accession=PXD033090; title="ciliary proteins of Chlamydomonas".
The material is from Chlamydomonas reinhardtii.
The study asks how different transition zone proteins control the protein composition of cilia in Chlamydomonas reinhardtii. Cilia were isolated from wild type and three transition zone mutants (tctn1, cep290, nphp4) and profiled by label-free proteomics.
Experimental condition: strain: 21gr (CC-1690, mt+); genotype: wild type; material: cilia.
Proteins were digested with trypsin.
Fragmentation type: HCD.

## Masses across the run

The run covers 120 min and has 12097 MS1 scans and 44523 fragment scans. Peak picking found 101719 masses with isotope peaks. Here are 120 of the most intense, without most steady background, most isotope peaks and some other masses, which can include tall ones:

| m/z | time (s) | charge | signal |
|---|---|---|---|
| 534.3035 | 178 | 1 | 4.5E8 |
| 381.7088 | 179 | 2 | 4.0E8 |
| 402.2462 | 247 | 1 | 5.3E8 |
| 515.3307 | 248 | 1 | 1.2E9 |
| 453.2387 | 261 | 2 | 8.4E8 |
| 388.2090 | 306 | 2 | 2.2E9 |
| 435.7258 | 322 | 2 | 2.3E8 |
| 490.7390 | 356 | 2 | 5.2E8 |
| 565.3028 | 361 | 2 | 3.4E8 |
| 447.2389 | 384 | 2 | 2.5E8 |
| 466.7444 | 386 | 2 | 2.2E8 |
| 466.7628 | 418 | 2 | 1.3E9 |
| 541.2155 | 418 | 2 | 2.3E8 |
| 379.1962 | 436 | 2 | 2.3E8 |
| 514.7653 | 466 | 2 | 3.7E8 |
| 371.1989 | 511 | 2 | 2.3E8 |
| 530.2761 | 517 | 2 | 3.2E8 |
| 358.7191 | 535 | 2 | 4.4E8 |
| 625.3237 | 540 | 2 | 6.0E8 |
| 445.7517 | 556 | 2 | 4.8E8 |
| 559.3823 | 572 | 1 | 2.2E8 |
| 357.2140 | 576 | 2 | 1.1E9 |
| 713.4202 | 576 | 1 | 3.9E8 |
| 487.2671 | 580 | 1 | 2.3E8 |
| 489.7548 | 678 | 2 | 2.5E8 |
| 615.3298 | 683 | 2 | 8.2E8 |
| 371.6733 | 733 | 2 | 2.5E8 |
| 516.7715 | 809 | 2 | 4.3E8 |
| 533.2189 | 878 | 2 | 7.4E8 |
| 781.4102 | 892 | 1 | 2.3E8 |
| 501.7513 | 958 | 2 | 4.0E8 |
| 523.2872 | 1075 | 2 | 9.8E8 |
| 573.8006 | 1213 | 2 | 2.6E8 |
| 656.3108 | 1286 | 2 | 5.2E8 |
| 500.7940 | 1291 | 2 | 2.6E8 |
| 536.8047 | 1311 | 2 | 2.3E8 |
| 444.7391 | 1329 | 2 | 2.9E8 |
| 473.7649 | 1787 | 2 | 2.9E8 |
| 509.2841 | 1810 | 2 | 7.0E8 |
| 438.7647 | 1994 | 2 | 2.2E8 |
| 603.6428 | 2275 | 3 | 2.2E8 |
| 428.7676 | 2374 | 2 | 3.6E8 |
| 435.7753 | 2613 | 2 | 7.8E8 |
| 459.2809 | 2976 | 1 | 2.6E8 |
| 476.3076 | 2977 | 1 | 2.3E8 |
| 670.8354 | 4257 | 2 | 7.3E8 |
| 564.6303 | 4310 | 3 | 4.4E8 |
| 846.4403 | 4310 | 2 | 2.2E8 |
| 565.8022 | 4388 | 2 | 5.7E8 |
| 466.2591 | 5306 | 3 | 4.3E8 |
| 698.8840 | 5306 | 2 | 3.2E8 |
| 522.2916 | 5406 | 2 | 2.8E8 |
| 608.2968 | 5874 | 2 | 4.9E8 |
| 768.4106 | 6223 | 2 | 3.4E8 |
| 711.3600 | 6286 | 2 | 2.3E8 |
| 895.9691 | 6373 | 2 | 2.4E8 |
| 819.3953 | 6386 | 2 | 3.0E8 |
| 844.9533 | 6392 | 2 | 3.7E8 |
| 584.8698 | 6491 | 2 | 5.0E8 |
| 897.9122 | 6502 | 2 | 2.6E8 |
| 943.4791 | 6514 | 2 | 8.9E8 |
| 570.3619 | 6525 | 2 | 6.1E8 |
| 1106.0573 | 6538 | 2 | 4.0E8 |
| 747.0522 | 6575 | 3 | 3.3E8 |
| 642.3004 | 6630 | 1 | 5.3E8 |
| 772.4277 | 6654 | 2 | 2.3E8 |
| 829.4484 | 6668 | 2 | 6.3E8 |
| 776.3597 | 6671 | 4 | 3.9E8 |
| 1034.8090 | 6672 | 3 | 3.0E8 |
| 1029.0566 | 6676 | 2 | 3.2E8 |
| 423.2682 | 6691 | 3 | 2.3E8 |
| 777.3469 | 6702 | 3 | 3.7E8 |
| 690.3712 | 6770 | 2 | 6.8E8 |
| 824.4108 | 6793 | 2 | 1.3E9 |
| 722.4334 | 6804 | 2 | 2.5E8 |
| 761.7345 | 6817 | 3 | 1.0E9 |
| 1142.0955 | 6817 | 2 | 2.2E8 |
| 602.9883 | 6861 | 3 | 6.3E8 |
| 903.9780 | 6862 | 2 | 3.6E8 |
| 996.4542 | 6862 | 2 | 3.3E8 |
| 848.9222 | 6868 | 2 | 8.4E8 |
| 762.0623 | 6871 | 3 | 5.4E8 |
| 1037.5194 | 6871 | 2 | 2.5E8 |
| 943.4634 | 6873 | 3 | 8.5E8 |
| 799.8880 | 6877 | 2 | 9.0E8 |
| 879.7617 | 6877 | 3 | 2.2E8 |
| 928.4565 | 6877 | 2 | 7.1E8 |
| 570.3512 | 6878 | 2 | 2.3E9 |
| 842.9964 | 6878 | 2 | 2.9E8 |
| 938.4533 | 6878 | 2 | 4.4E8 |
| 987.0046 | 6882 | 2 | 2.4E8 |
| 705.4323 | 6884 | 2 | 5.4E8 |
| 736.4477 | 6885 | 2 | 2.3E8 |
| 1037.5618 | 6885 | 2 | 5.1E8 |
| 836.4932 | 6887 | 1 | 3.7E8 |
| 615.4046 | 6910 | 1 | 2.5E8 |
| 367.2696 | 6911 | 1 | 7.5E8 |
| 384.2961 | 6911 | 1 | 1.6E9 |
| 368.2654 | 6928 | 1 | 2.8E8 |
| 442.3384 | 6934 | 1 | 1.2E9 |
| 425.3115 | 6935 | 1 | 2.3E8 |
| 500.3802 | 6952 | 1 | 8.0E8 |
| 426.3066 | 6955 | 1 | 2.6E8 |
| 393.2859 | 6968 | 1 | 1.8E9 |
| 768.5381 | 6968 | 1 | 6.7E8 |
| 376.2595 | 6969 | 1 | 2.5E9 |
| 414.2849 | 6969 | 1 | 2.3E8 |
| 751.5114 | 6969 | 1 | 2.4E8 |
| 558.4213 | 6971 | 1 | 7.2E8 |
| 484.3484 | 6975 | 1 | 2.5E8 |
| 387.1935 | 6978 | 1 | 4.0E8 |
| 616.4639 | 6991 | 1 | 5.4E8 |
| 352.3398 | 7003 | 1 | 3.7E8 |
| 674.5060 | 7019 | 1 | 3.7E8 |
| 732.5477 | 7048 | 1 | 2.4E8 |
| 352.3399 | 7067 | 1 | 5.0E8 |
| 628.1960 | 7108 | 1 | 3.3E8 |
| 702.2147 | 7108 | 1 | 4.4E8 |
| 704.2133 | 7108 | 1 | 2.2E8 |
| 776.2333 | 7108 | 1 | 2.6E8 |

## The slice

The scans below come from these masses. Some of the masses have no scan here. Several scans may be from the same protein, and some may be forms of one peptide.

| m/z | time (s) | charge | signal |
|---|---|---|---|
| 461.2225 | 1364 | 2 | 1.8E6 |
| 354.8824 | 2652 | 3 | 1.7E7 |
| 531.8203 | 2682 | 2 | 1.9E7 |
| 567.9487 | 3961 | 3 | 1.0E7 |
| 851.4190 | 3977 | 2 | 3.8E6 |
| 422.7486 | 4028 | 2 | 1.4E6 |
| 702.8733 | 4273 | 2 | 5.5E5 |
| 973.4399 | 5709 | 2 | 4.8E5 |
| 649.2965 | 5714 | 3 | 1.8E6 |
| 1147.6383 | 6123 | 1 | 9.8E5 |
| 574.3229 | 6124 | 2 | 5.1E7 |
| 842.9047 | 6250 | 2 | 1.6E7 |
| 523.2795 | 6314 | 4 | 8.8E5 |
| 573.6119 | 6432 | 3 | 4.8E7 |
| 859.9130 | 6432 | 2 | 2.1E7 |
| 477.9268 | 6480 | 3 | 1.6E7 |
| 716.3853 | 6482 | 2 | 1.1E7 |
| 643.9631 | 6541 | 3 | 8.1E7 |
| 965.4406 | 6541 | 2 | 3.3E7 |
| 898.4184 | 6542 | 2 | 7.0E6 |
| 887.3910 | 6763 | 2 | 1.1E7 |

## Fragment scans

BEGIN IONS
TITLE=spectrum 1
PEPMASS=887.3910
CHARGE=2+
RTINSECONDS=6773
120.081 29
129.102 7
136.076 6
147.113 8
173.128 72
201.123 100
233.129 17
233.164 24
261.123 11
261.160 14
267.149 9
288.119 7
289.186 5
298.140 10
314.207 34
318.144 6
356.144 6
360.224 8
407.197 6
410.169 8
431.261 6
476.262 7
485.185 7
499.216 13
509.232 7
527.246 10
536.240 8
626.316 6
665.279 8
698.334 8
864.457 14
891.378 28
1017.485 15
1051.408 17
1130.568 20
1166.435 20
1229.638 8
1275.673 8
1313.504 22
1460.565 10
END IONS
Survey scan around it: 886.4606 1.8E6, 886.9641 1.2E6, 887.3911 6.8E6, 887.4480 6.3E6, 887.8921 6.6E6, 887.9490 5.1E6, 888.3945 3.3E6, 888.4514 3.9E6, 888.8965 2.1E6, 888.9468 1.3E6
Putative IDs: {"TVLFFDC(+57.02)PEEEMEK": 0.99}
Protein: adenylate kinase (CHLRE_01g029750v5, A0A2K3E6L7)
Peak annotations: imm(F) 120.081 | y1-H2O 129.102 | y1 147.113 | a2 173.128 | b2 201.123 | internal LF-CO 233.164 | internal LF 261.160 | b3 314.207 | internal PEE 356.144 | y3 407.197 | internal FFD 410.169 | internal PEEE 485.185 | y4 536.240 | y5 665.279 | y7 891.378 | y8 1051.408 | y9 1166.435 | y10 1313.504 | y11 1460.565
Probable second peptide in the scan: VSEAGTVIDEAEAAAAAAK [z=2] - y3 289.186 | y4 360.224 | y5 431.261 | y11 1017.485 | y12 1130.568 | y13 1229.638

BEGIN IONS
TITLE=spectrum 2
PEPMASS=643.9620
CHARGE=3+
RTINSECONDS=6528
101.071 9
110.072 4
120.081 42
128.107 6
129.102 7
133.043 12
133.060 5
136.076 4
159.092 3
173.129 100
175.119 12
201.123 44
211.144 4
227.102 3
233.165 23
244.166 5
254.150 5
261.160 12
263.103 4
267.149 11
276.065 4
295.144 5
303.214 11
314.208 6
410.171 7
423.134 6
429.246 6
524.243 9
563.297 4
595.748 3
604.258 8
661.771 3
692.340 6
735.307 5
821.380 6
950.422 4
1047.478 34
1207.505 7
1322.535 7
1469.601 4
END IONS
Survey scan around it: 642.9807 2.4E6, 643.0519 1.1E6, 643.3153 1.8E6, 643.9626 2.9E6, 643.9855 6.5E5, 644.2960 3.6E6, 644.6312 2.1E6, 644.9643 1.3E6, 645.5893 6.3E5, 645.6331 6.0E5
Compared with scan 1, this peptide measures about 156.10 Da heavier. The peaks in common include that scan's b2 and b3. Moved by the same mass: that scan's y1 to 303.214 (y2 here), y3 to 563.297 (y4 here), y4 to 692.340 (y5 here), y5 to 821.380 (y6 here), y7 to 1047.478 (y8 here).
Putative IDs: {"TVLFFDC(+57.02)PEEEMEKR": 0.99}
Protein: adenylate kinase (CHLRE_01g029750v5, A0A2K3E6L7)
Peak annotations: imm(F) 120.081 | imm(C(cam)) 133.043 | a2 173.129 | y1 175.119 | b2 201.123 | internal PE 227.102 | internal LF-CO 233.165 | internal LF 261.160 | internal FD 263.103 | internal FF-CO 267.149 | internal DC(+57.02) 276.065 | internal FF 295.144 | y2 303.214 | b3 314.208 | internal FFD 410.171 | internal FDC(+57.02) 423.134 | y8++ 524.243 | y4 563.297 | y9-NH3++ 595.748 | y9++ 604.258 | y10++ 661.771 | y5 692.340 | y11++ 735.307 | y6 821.380 | y7 950.422 | y8 1047.478 | y9 1207.505 | y10 1322.535 | y11 1469.601

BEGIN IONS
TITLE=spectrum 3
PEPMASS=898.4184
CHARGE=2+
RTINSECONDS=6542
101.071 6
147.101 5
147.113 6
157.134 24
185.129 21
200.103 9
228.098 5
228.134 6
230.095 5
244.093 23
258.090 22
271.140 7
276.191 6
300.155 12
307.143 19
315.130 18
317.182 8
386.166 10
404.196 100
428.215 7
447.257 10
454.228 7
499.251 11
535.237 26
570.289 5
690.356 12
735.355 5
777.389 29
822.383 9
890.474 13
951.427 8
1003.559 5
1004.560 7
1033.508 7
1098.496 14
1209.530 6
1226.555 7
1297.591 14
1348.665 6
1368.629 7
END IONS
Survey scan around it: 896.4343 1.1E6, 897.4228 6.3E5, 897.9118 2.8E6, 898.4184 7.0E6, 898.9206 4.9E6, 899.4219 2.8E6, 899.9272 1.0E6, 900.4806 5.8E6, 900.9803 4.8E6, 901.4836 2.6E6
Putative IDs: {"ALDQAAQFESSIMPC(+57.02)K": 0.90}
Protein: adenylate kinase (CHLRE_01g029750v5, A0A2K3E6L7)
Peak annotations: imm(Q) 101.071 | y1 147.113 | a2 157.134 | b2 185.129 | internal QA 200.103 | internal PC(+57.02)-CO 230.095 | internal DQ 244.093 | internal PC(+57.02) 258.090 | internal QAA 271.140 | b3 300.155 | y2 307.143 | internal DQA 315.130 | internal DQAA 386.166 | y3 404.196 | b4 428.215 | b5 499.251 | y4 535.237 | b6 570.289 | y6 735.355 | y7 822.383 | y8 951.427 | y9 1098.496 | y10-NH3 1209.530 | y10 1226.555 | y11 1297.591 | y12 1368.629

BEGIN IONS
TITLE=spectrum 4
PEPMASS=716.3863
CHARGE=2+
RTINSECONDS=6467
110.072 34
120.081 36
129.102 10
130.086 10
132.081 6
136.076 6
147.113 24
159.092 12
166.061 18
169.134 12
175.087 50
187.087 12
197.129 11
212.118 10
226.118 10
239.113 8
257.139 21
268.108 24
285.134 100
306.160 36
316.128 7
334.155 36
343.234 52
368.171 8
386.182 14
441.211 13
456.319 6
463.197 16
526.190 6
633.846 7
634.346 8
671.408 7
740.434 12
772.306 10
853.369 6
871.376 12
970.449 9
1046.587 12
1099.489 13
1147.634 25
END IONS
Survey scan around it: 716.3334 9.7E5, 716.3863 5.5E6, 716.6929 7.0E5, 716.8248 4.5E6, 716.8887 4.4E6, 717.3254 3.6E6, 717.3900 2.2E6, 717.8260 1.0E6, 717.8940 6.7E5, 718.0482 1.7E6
Putative IDs: {"FHTFLDQSLPVK": 0.99}
Protein: adenylate kinase (CHLRE_01g029750v5, A0A2K3E6L7)
Peak annotations: imm(H) 110.072 | imm(F) 120.081 | y1-H2O 129.102 | y1-NH3 130.086 | y1 147.113 | internal PV-CO 169.134 | internal PV 197.129 | internal HT 239.113 | a2 257.139 | b2 285.134 | y3 343.234 | b3-H2O 368.171 | b3 386.182 | y4 456.319 | y11-H2O++ 633.846 | y11-H2O++ 13C 634.346 | y6 671.408 | y9 1046.587 | y10 1147.634

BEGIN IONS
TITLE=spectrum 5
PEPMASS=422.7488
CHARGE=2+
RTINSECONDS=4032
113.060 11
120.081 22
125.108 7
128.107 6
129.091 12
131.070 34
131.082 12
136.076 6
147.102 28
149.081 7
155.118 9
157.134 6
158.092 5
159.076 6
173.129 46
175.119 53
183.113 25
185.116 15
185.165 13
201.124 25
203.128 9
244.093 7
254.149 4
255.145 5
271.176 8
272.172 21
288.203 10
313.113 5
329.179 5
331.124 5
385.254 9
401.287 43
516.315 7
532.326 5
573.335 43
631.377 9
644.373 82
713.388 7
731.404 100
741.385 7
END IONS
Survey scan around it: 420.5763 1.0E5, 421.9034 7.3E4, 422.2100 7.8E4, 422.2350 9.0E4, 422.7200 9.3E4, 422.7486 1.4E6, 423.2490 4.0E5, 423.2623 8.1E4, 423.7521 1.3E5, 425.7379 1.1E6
Putative IDs: {"LSAGDLLR": 0.99}
Protein: adenylate kinase (CHLRE_01g029750v5, A0A2K3E6L7)
Peak annotations: internal SA-CO 131.082 | y1-NH3 158.092 | internal SA 159.076 | a2 173.129 | y1 175.119 | b2-H2O 183.113 | b2 201.124 | internal AGD 244.093 | b3-H2O 254.149 | y2-NH3 271.176 | y2 288.203 | b4 329.179 | internal SAGD 331.124 | y3 401.287 | y4 516.315 | y5 573.335 | y6 644.373 | y7-H2O 713.388 | y7 731.404

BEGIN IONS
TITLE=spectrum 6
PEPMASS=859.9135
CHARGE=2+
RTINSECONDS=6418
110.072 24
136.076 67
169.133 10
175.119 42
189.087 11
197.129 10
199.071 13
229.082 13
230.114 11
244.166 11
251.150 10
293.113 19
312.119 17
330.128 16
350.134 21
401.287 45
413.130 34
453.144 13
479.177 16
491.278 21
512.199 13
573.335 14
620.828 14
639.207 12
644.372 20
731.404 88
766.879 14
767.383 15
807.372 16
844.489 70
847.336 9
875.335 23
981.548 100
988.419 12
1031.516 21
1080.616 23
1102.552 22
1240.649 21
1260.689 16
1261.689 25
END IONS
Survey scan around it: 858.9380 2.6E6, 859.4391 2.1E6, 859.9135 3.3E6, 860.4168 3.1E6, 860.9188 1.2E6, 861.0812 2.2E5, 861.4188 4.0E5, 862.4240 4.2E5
Against scan 5, this peptide measures about 874.33 Da heavier. Recurring here: that scan's y1, y3, y5, y6 and y7.
Putative IDs: {"ADYEC(+57.02)VHLSAGDLLR": 0.99}
Protein: adenylate kinase (CHLRE_01g029750v5, A0A2K3E6L7)
Peak annotations: imm(H) 110.072 | imm(Y) 136.076 | y1 175.119 | internal HL 251.150 | internal YE 293.113 | b3 350.134 | y3 401.287 | internal YEC(+57.02) 453.144 | b4 479.177 | y9++ 491.278 | y5 573.335 | y11++ 620.828 | b5 639.207 | y6 644.372 | y7 731.404 | y13++ 766.879 | y13++ 13C 767.383 | y8 844.489 | a7 847.336 | b7 875.335 | y9 981.548 | b8 988.419 | y10 1080.616 | y11 1240.649

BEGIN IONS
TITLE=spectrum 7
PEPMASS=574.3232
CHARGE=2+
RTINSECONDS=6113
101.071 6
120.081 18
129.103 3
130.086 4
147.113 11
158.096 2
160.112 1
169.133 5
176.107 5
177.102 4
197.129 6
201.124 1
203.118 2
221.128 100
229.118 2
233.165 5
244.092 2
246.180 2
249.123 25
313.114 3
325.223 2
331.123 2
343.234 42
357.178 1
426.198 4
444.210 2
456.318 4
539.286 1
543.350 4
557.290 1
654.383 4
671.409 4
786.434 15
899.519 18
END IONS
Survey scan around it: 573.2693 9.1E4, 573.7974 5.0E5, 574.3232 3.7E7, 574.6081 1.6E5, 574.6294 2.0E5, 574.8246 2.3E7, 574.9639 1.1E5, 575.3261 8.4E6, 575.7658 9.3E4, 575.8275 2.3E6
Against scan 4, the neutral mass is about 284.13 Da lighter. Shared peaks include that scan's y1, y3, y4 and y6.
Putative IDs: {"TFLDQSLPVK": 0.99}
Protein: adenylate kinase (CHLRE_01g029750v5, A0A2K3E6L7)
Peak annotations: imm(Q) 101.071 | imm(F) 120.081 | y1-H2O 129.103 | y1-NH3 130.086 | y1 147.113 | internal PV-CO 169.133 | internal PV 197.129 | internal SL 201.124 | a2 221.128 | internal LD 229.118 | internal DQ 244.092 | y2 246.180 | b2 249.123 | internal DQS-H2O 313.114 | y3-H2O 325.223 | internal DQS 331.123 | y3 343.234 | internal LDQ 357.178 | internal LDQS 444.210 | y4 456.318 | y5 543.350 | y6-NH3 654.383 | y6 671.409 | y7 786.434 | y8 899.519

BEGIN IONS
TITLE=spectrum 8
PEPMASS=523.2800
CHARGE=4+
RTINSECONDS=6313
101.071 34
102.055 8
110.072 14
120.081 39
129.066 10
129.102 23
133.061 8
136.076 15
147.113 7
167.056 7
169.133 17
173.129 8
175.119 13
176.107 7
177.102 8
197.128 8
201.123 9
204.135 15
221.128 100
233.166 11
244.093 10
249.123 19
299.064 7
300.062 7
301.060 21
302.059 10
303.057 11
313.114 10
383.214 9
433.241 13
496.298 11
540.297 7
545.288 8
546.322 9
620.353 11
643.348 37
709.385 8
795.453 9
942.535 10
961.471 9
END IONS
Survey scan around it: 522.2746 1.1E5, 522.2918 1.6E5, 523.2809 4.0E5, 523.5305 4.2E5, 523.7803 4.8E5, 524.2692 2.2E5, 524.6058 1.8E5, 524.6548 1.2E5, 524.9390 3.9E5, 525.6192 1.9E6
Putative IDs: {"TFLDQSLPVKDHYLTQGK": 0.99}
Protein: adenylate kinase (CHLRE_01g029750v5, A0A2K3E6L7)
Peak annotations: imm(Q) 101.071 | imm(H) 110.072 | imm(F) 120.081 | y1-H2O 129.102 | imm(Y) 136.076 | y1 147.113 | internal PV-CO 169.133 | internal SL-CO 173.129 | internal PV 197.128 | internal SL 201.123 | y2 204.135 | a2 221.128 | internal DQ 244.093 | b2 249.123 | y4 433.241 | y9++ 545.288 | y5 546.322 | y11++ 643.348 | y6 709.385 | y8 961.471

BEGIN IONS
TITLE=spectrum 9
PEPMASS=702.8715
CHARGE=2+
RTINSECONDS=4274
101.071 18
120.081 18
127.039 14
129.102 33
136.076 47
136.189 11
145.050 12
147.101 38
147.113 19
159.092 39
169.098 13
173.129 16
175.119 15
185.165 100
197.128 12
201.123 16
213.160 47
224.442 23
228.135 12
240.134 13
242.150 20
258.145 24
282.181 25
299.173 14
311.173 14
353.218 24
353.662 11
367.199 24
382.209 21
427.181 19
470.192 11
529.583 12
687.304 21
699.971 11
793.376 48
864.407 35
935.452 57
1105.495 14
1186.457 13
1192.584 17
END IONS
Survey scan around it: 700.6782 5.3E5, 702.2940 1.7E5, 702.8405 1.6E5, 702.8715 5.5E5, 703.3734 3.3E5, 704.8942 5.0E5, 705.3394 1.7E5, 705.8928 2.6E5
Putative IDs: {"VISAVAAPDDVYGK": 0.90}
Protein: adenylate kinase (CHLRE_01g029750v5, A0A2K3E6L7)
Peak annotations: y1-H2O 129.102 | imm(Y) 136.076 | y1 147.113 | internal AP 169.098 | internal IS-CO 173.129 | a2 185.165 | internal IS 201.123 | b2 213.160 | internal AAP 240.134 | internal AVA 242.150 | internal SAV 258.145 | b3-H2O 282.181 | b4-H2O 353.218 | y3 367.199 | internal PDDV 427.181 | y7 793.376 | y8 864.407 | y9 935.452 | y12 1192.584

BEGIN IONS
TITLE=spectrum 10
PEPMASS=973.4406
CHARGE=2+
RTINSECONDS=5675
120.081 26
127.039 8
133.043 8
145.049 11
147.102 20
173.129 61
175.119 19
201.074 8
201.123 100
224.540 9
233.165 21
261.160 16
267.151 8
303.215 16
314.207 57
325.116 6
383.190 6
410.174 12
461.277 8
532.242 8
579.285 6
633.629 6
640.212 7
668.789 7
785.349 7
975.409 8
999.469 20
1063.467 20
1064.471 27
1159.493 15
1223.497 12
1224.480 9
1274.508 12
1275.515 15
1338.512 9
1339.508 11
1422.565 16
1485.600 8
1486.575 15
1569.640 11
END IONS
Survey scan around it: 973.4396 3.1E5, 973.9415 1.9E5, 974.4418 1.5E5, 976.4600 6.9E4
Relative to scan 2, the neutral mass is about 16.00 Da heavier. Shared peaks include scan 2's b2, b3, y1 and y2. Moved by the same mass, divided by the ion's charge: scan 2's y4 to 579.285, y8 to 1063.467, y8++ to 532.242, y9 to 1223.497, y10 to 1338.512.
Putative IDs: {"TVLFFDC(+57.02)PEEEM(+15.99)EKR": 0.99}
Protein: adenylate kinase (CHLRE_01g029750v5, A0A2K3E6L7)
Peak annotations: imm(F) 120.081 | imm(C(cam)) 133.043 | a2 173.129 | y1 175.119 | b2 201.123 | internal LF-CO 233.165 | internal LF 261.160 | y2 303.215 | b3 314.207 | internal FFD 410.174 | b4 461.277 | y8++ 532.242 | y4 579.285 | y8-CH4SO 999.469 | y8 1063.467 | y8 13C 1064.471 | y9 1223.497 | y10 1338.512 | y10 13C 1339.508 | y11 1485.600

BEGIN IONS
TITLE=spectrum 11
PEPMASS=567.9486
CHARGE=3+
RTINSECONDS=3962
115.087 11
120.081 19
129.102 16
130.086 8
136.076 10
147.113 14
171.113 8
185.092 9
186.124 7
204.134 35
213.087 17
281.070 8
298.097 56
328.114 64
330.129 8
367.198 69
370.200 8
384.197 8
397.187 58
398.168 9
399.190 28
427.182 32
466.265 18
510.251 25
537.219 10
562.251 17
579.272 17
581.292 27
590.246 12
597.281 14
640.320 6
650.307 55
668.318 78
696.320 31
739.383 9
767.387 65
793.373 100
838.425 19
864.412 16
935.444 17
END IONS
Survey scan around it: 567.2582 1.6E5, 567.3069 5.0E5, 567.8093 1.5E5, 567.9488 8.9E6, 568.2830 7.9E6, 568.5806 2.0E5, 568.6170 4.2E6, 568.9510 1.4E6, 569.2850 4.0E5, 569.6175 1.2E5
Relative to scan 9, the neutral mass is about 297.10 Da heavier. The peaks in common include that scan's y1, y3, y7, y8 and y9. Moved by the same mass: that scan's b2 to 510.251 (b4 here).
Putative IDs: {"C(+57.02)HVISAVAAPDDVYGK": 0.99}
Protein: adenylate kinase (CHLRE_01g029750v5, A0A2K3E6L7)
Peak annotations: y1-H2O 129.102 | y1-NH3 130.086 | imm(Y) 136.076 | y1 147.113 | internal AV 171.113 | internal PD-CO 185.092 | y2-H2O 186.124 | y2 204.134 | internal PD 213.087 | b2 298.097 | internal PDD 328.114 | internal DDV 330.129 | y3 367.198 | b7++ 384.197 | y7++ 397.187 | internal PDDV 427.182 | y4 466.265 | b4 510.251 | b5-H2O 579.272 | y5 581.292 | internal PDDVY 590.246 | b5 597.281 | a6 640.320 | b6-H2O 650.307 | b6 668.318 | y6 696.320 | b7 767.387 | y7 793.373 | b8 838.425 | y8 864.412 | y9 935.444

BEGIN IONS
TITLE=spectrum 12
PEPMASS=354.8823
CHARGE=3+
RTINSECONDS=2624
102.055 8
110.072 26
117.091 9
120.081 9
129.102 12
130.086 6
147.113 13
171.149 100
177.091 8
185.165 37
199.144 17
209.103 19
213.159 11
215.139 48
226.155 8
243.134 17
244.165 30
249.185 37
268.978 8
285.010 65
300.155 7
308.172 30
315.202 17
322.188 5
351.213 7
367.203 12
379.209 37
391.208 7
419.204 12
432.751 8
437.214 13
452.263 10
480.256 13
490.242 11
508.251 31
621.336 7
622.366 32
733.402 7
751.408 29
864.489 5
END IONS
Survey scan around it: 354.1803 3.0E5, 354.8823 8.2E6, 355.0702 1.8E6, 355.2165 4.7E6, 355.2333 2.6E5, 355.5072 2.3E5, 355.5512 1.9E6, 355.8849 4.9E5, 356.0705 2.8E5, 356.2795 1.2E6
Putative IDs: {"VVLEGLHAPK": 0.99}
Protein: adenylate kinase (CHLRE_01g029750v5, A0A2K3E6L7)
Peak annotations: imm(E) 102.055 | imm(H) 110.072 | y1-H2O 129.102 | y1-NH3 130.086 | y1 147.113 | a2 171.149 | b2 199.144 | y2-H2O 226.155 | y2 244.165 | internal LEG 300.155 | internal GLH 308.172 | y3 315.202 | internal LHA 322.188 | y7-H2O++ 367.203 | internal GLHA 379.209 | y8++ 432.751 | internal EGLH 437.214 | y4 452.263 | y6 622.366 | y7-H2O 733.402 | y7 751.408 | y8 864.489

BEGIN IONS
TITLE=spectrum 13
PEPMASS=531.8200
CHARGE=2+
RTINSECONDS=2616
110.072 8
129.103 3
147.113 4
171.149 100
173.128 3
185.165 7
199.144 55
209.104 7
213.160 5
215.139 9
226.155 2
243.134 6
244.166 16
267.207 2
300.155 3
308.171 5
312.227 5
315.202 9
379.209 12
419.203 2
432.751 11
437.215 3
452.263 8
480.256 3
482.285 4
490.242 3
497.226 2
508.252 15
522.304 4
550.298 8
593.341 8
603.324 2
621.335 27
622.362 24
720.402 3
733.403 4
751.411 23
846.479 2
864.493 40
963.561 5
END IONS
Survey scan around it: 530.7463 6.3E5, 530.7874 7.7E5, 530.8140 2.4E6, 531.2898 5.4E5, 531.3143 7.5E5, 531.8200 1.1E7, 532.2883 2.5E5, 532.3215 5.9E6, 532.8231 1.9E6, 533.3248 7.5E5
Same neutral mass as scan 12, in a different charge state and at about the same time. Shared peaks include that scan's y1, y2, y3, y4, y6, y7, y8 and y8++.
Putative IDs: {"VVLEGLHAPK": 0.99}
Protein: adenylate kinase (CHLRE_01g029750v5, A0A2K3E6L7)
Peak annotations: imm(H) 110.072 | y1-H2O 129.103 | y1 147.113 | a2 171.149 | internal VL-CO 185.165 | b2 199.144 | internal HA 209.104 | internal VL 213.160 | internal LE-CO 215.139 | y2-H2O 226.155 | internal LE 243.134 | y2 244.166 | internal LEG 300.155 | internal GLH 308.171 | b3 312.227 | y3 315.202 | internal GLHA 379.209 | y8++ 432.751 | internal EGLH 437.215 | y4 452.263 | y9++ 482.285 | y6 622.362 | y7-H2O 733.403 | y7 751.411 | y8-H2O 846.479 | y8 864.493 | y9 963.561

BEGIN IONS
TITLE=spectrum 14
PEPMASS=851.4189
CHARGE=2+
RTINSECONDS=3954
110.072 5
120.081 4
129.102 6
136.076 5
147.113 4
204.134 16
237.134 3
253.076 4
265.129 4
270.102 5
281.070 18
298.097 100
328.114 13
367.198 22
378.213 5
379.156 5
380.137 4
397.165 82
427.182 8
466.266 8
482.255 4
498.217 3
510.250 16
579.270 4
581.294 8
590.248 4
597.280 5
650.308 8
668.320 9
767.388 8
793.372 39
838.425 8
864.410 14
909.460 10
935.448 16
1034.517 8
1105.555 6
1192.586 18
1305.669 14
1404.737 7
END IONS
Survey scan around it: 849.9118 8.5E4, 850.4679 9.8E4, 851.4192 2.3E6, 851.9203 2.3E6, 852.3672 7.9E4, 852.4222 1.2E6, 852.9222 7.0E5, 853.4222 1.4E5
The same neutral mass as scan 11, at another charge and at about the same time. Shared peaks include that scan's y1, y2, y3, y4, y5, y7, y8 and y9.
Putative IDs: {"C(+57.02)HVISAVAAPDDVYGK": 0.99}
Protein: adenylate kinase (CHLRE_01g029750v5, A0A2K3E6L7)
Peak annotations: imm(H) 110.072 | y1-H2O 129.102 | imm(Y) 136.076 | y1 147.113 | y2 204.134 | internal HV 237.134 | a2 270.102 | b2 298.097 | internal PDD 328.114 | y3 367.198 | b3-H2O 379.156 | b3 397.165 | internal PDDV 427.182 | y4 466.266 | a4 482.255 | b4 510.250 | b5-H2O 579.270 | y5 581.294 | internal PDDVY 590.248 | b5 597.280 | b6-H2O 650.308 | b6 668.320 | b7 767.388 | y7 793.372 | b8 838.425 | y8 864.410 | b9 909.460 | y9 935.448 | y10 1034.517 | y11 1105.555 | y12 1192.586 | y13 1305.669 | y14 1404.737

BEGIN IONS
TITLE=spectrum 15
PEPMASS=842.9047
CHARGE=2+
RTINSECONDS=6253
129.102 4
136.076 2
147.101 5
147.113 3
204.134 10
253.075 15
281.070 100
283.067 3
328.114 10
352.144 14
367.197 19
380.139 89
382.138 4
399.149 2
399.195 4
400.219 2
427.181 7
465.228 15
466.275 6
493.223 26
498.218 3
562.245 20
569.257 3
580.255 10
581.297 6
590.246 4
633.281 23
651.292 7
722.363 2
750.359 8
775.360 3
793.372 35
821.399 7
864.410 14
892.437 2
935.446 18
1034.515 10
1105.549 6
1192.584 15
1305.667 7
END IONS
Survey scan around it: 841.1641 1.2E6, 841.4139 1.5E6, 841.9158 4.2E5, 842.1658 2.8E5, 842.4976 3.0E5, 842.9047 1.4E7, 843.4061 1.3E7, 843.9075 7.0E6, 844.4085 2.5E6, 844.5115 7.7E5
Compared with scan 14, this peptide measures about 17.03 Da lighter. Recurring here: that scan's y5, y7, y8, y9, y10, y11, y12 and y13. Shifted by that mass: that scan's b2 to 281.070, b3 to 380.139, b4 to 493.223, b5 to 580.255, b6 to 651.292.
Putative IDs: {"C(+39.99)HVISAVAAPDDVYGK": 0.75, "another sequence or form": 0.25}
Protein: adenylate kinase (CHLRE_01g029750v5, A0A2K3E6L7), if the peptide is right
Peak annotations: y1-H2O 129.102 | imm(Y) 136.076 | y1 147.113 | y2 204.134 | a2 253.075 | b2 281.070 | internal PDD 328.114 | a3 352.144 | y3 367.197 | b3 380.139 | internal APDD 399.149 | internal PDDV 427.181 | a4 465.228 | b4 493.223 | b5-H2O 562.245 | b5 580.255 | y5 581.297 | internal PDDVY 590.246 | b6-H2O 633.281 | b6 651.292 | a7 722.363 | b7 750.359 | y7-H2O 775.360 | y7 793.372 | b8 821.399 | y8 864.410 | b9 892.437 | y9 935.446 | y10 1034.515 | y11 1105.549 | y12 1192.584 | y13 1305.667

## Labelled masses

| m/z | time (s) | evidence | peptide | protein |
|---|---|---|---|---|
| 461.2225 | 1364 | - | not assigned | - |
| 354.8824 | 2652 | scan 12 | VVLEGLHAPK | adenylate kinase (A0A2K3E6L7) |
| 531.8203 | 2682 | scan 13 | VVLEGLHAPK | adenylate kinase (A0A2K3E6L7) |
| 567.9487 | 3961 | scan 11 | C(+57.02)HVISAVAAPDDVYGK | adenylate kinase (A0A2K3E6L7) |
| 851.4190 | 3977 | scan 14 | C(+57.02)HVISAVAAPDDVYGK | adenylate kinase (A0A2K3E6L7) |
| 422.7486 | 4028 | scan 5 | LSAGDLLR | adenylate kinase (A0A2K3E6L7) |
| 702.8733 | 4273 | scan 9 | VISAVAAPDDVYGK | adenylate kinase (A0A2K3E6L7) |
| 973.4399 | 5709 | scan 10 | TVLFFDC(+57.02)PEEEM(+15.99)EKR | adenylate kinase (A0A2K3E6L7) |
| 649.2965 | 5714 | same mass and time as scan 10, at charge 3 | TVLFFDC(+57.02)PEEEM(+15.99)EKR | adenylate kinase (A0A2K3E6L7) |
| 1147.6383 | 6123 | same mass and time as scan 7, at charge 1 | TFLDQSLPVK | adenylate kinase (A0A2K3E6L7) |
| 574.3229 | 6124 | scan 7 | TFLDQSLPVK | adenylate kinase (A0A2K3E6L7) |
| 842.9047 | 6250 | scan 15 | C(+39.99)HVISAVAAPDDVYGK (uncertain) | adenylate kinase (A0A2K3E6L7), if the peptide is right |
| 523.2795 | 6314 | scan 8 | TFLDQSLPVKDHYLTQGK | adenylate kinase (A0A2K3E6L7) |
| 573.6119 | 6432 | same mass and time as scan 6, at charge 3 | ADYEC(+57.02)VHLSAGDLLR | adenylate kinase (A0A2K3E6L7) |
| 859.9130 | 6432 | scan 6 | ADYEC(+57.02)VHLSAGDLLR | adenylate kinase (A0A2K3E6L7) |
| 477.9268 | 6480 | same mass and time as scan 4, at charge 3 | FHTFLDQSLPVK | adenylate kinase (A0A2K3E6L7) |
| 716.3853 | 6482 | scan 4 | FHTFLDQSLPVK | adenylate kinase (A0A2K3E6L7) |
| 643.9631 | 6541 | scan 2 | TVLFFDC(+57.02)PEEEMEKR | adenylate kinase (A0A2K3E6L7) |
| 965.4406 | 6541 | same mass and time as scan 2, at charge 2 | TVLFFDC(+57.02)PEEEMEKR | adenylate kinase (A0A2K3E6L7) |
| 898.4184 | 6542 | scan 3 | ALDQAAQFESSIMPC(+57.02)K | adenylate kinase (A0A2K3E6L7) |
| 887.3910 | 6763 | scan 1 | TVLFFDC(+57.02)PEEEMEK | adenylate kinase (A0A2K3E6L7) |

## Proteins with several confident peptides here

- Scans 1, 2, 3, 4, 5, 6, 7, 8, 9, 10, 11, 12, 13 and 14: 11 peptides of adenylate kinase (CHLRE_01g029750v5, A0A2K3E6L7). These scans cover residues 83-97, 165-179, 201-236, 239-248 and 368-383 of its 1747 residues. Scan 15 may belong here too.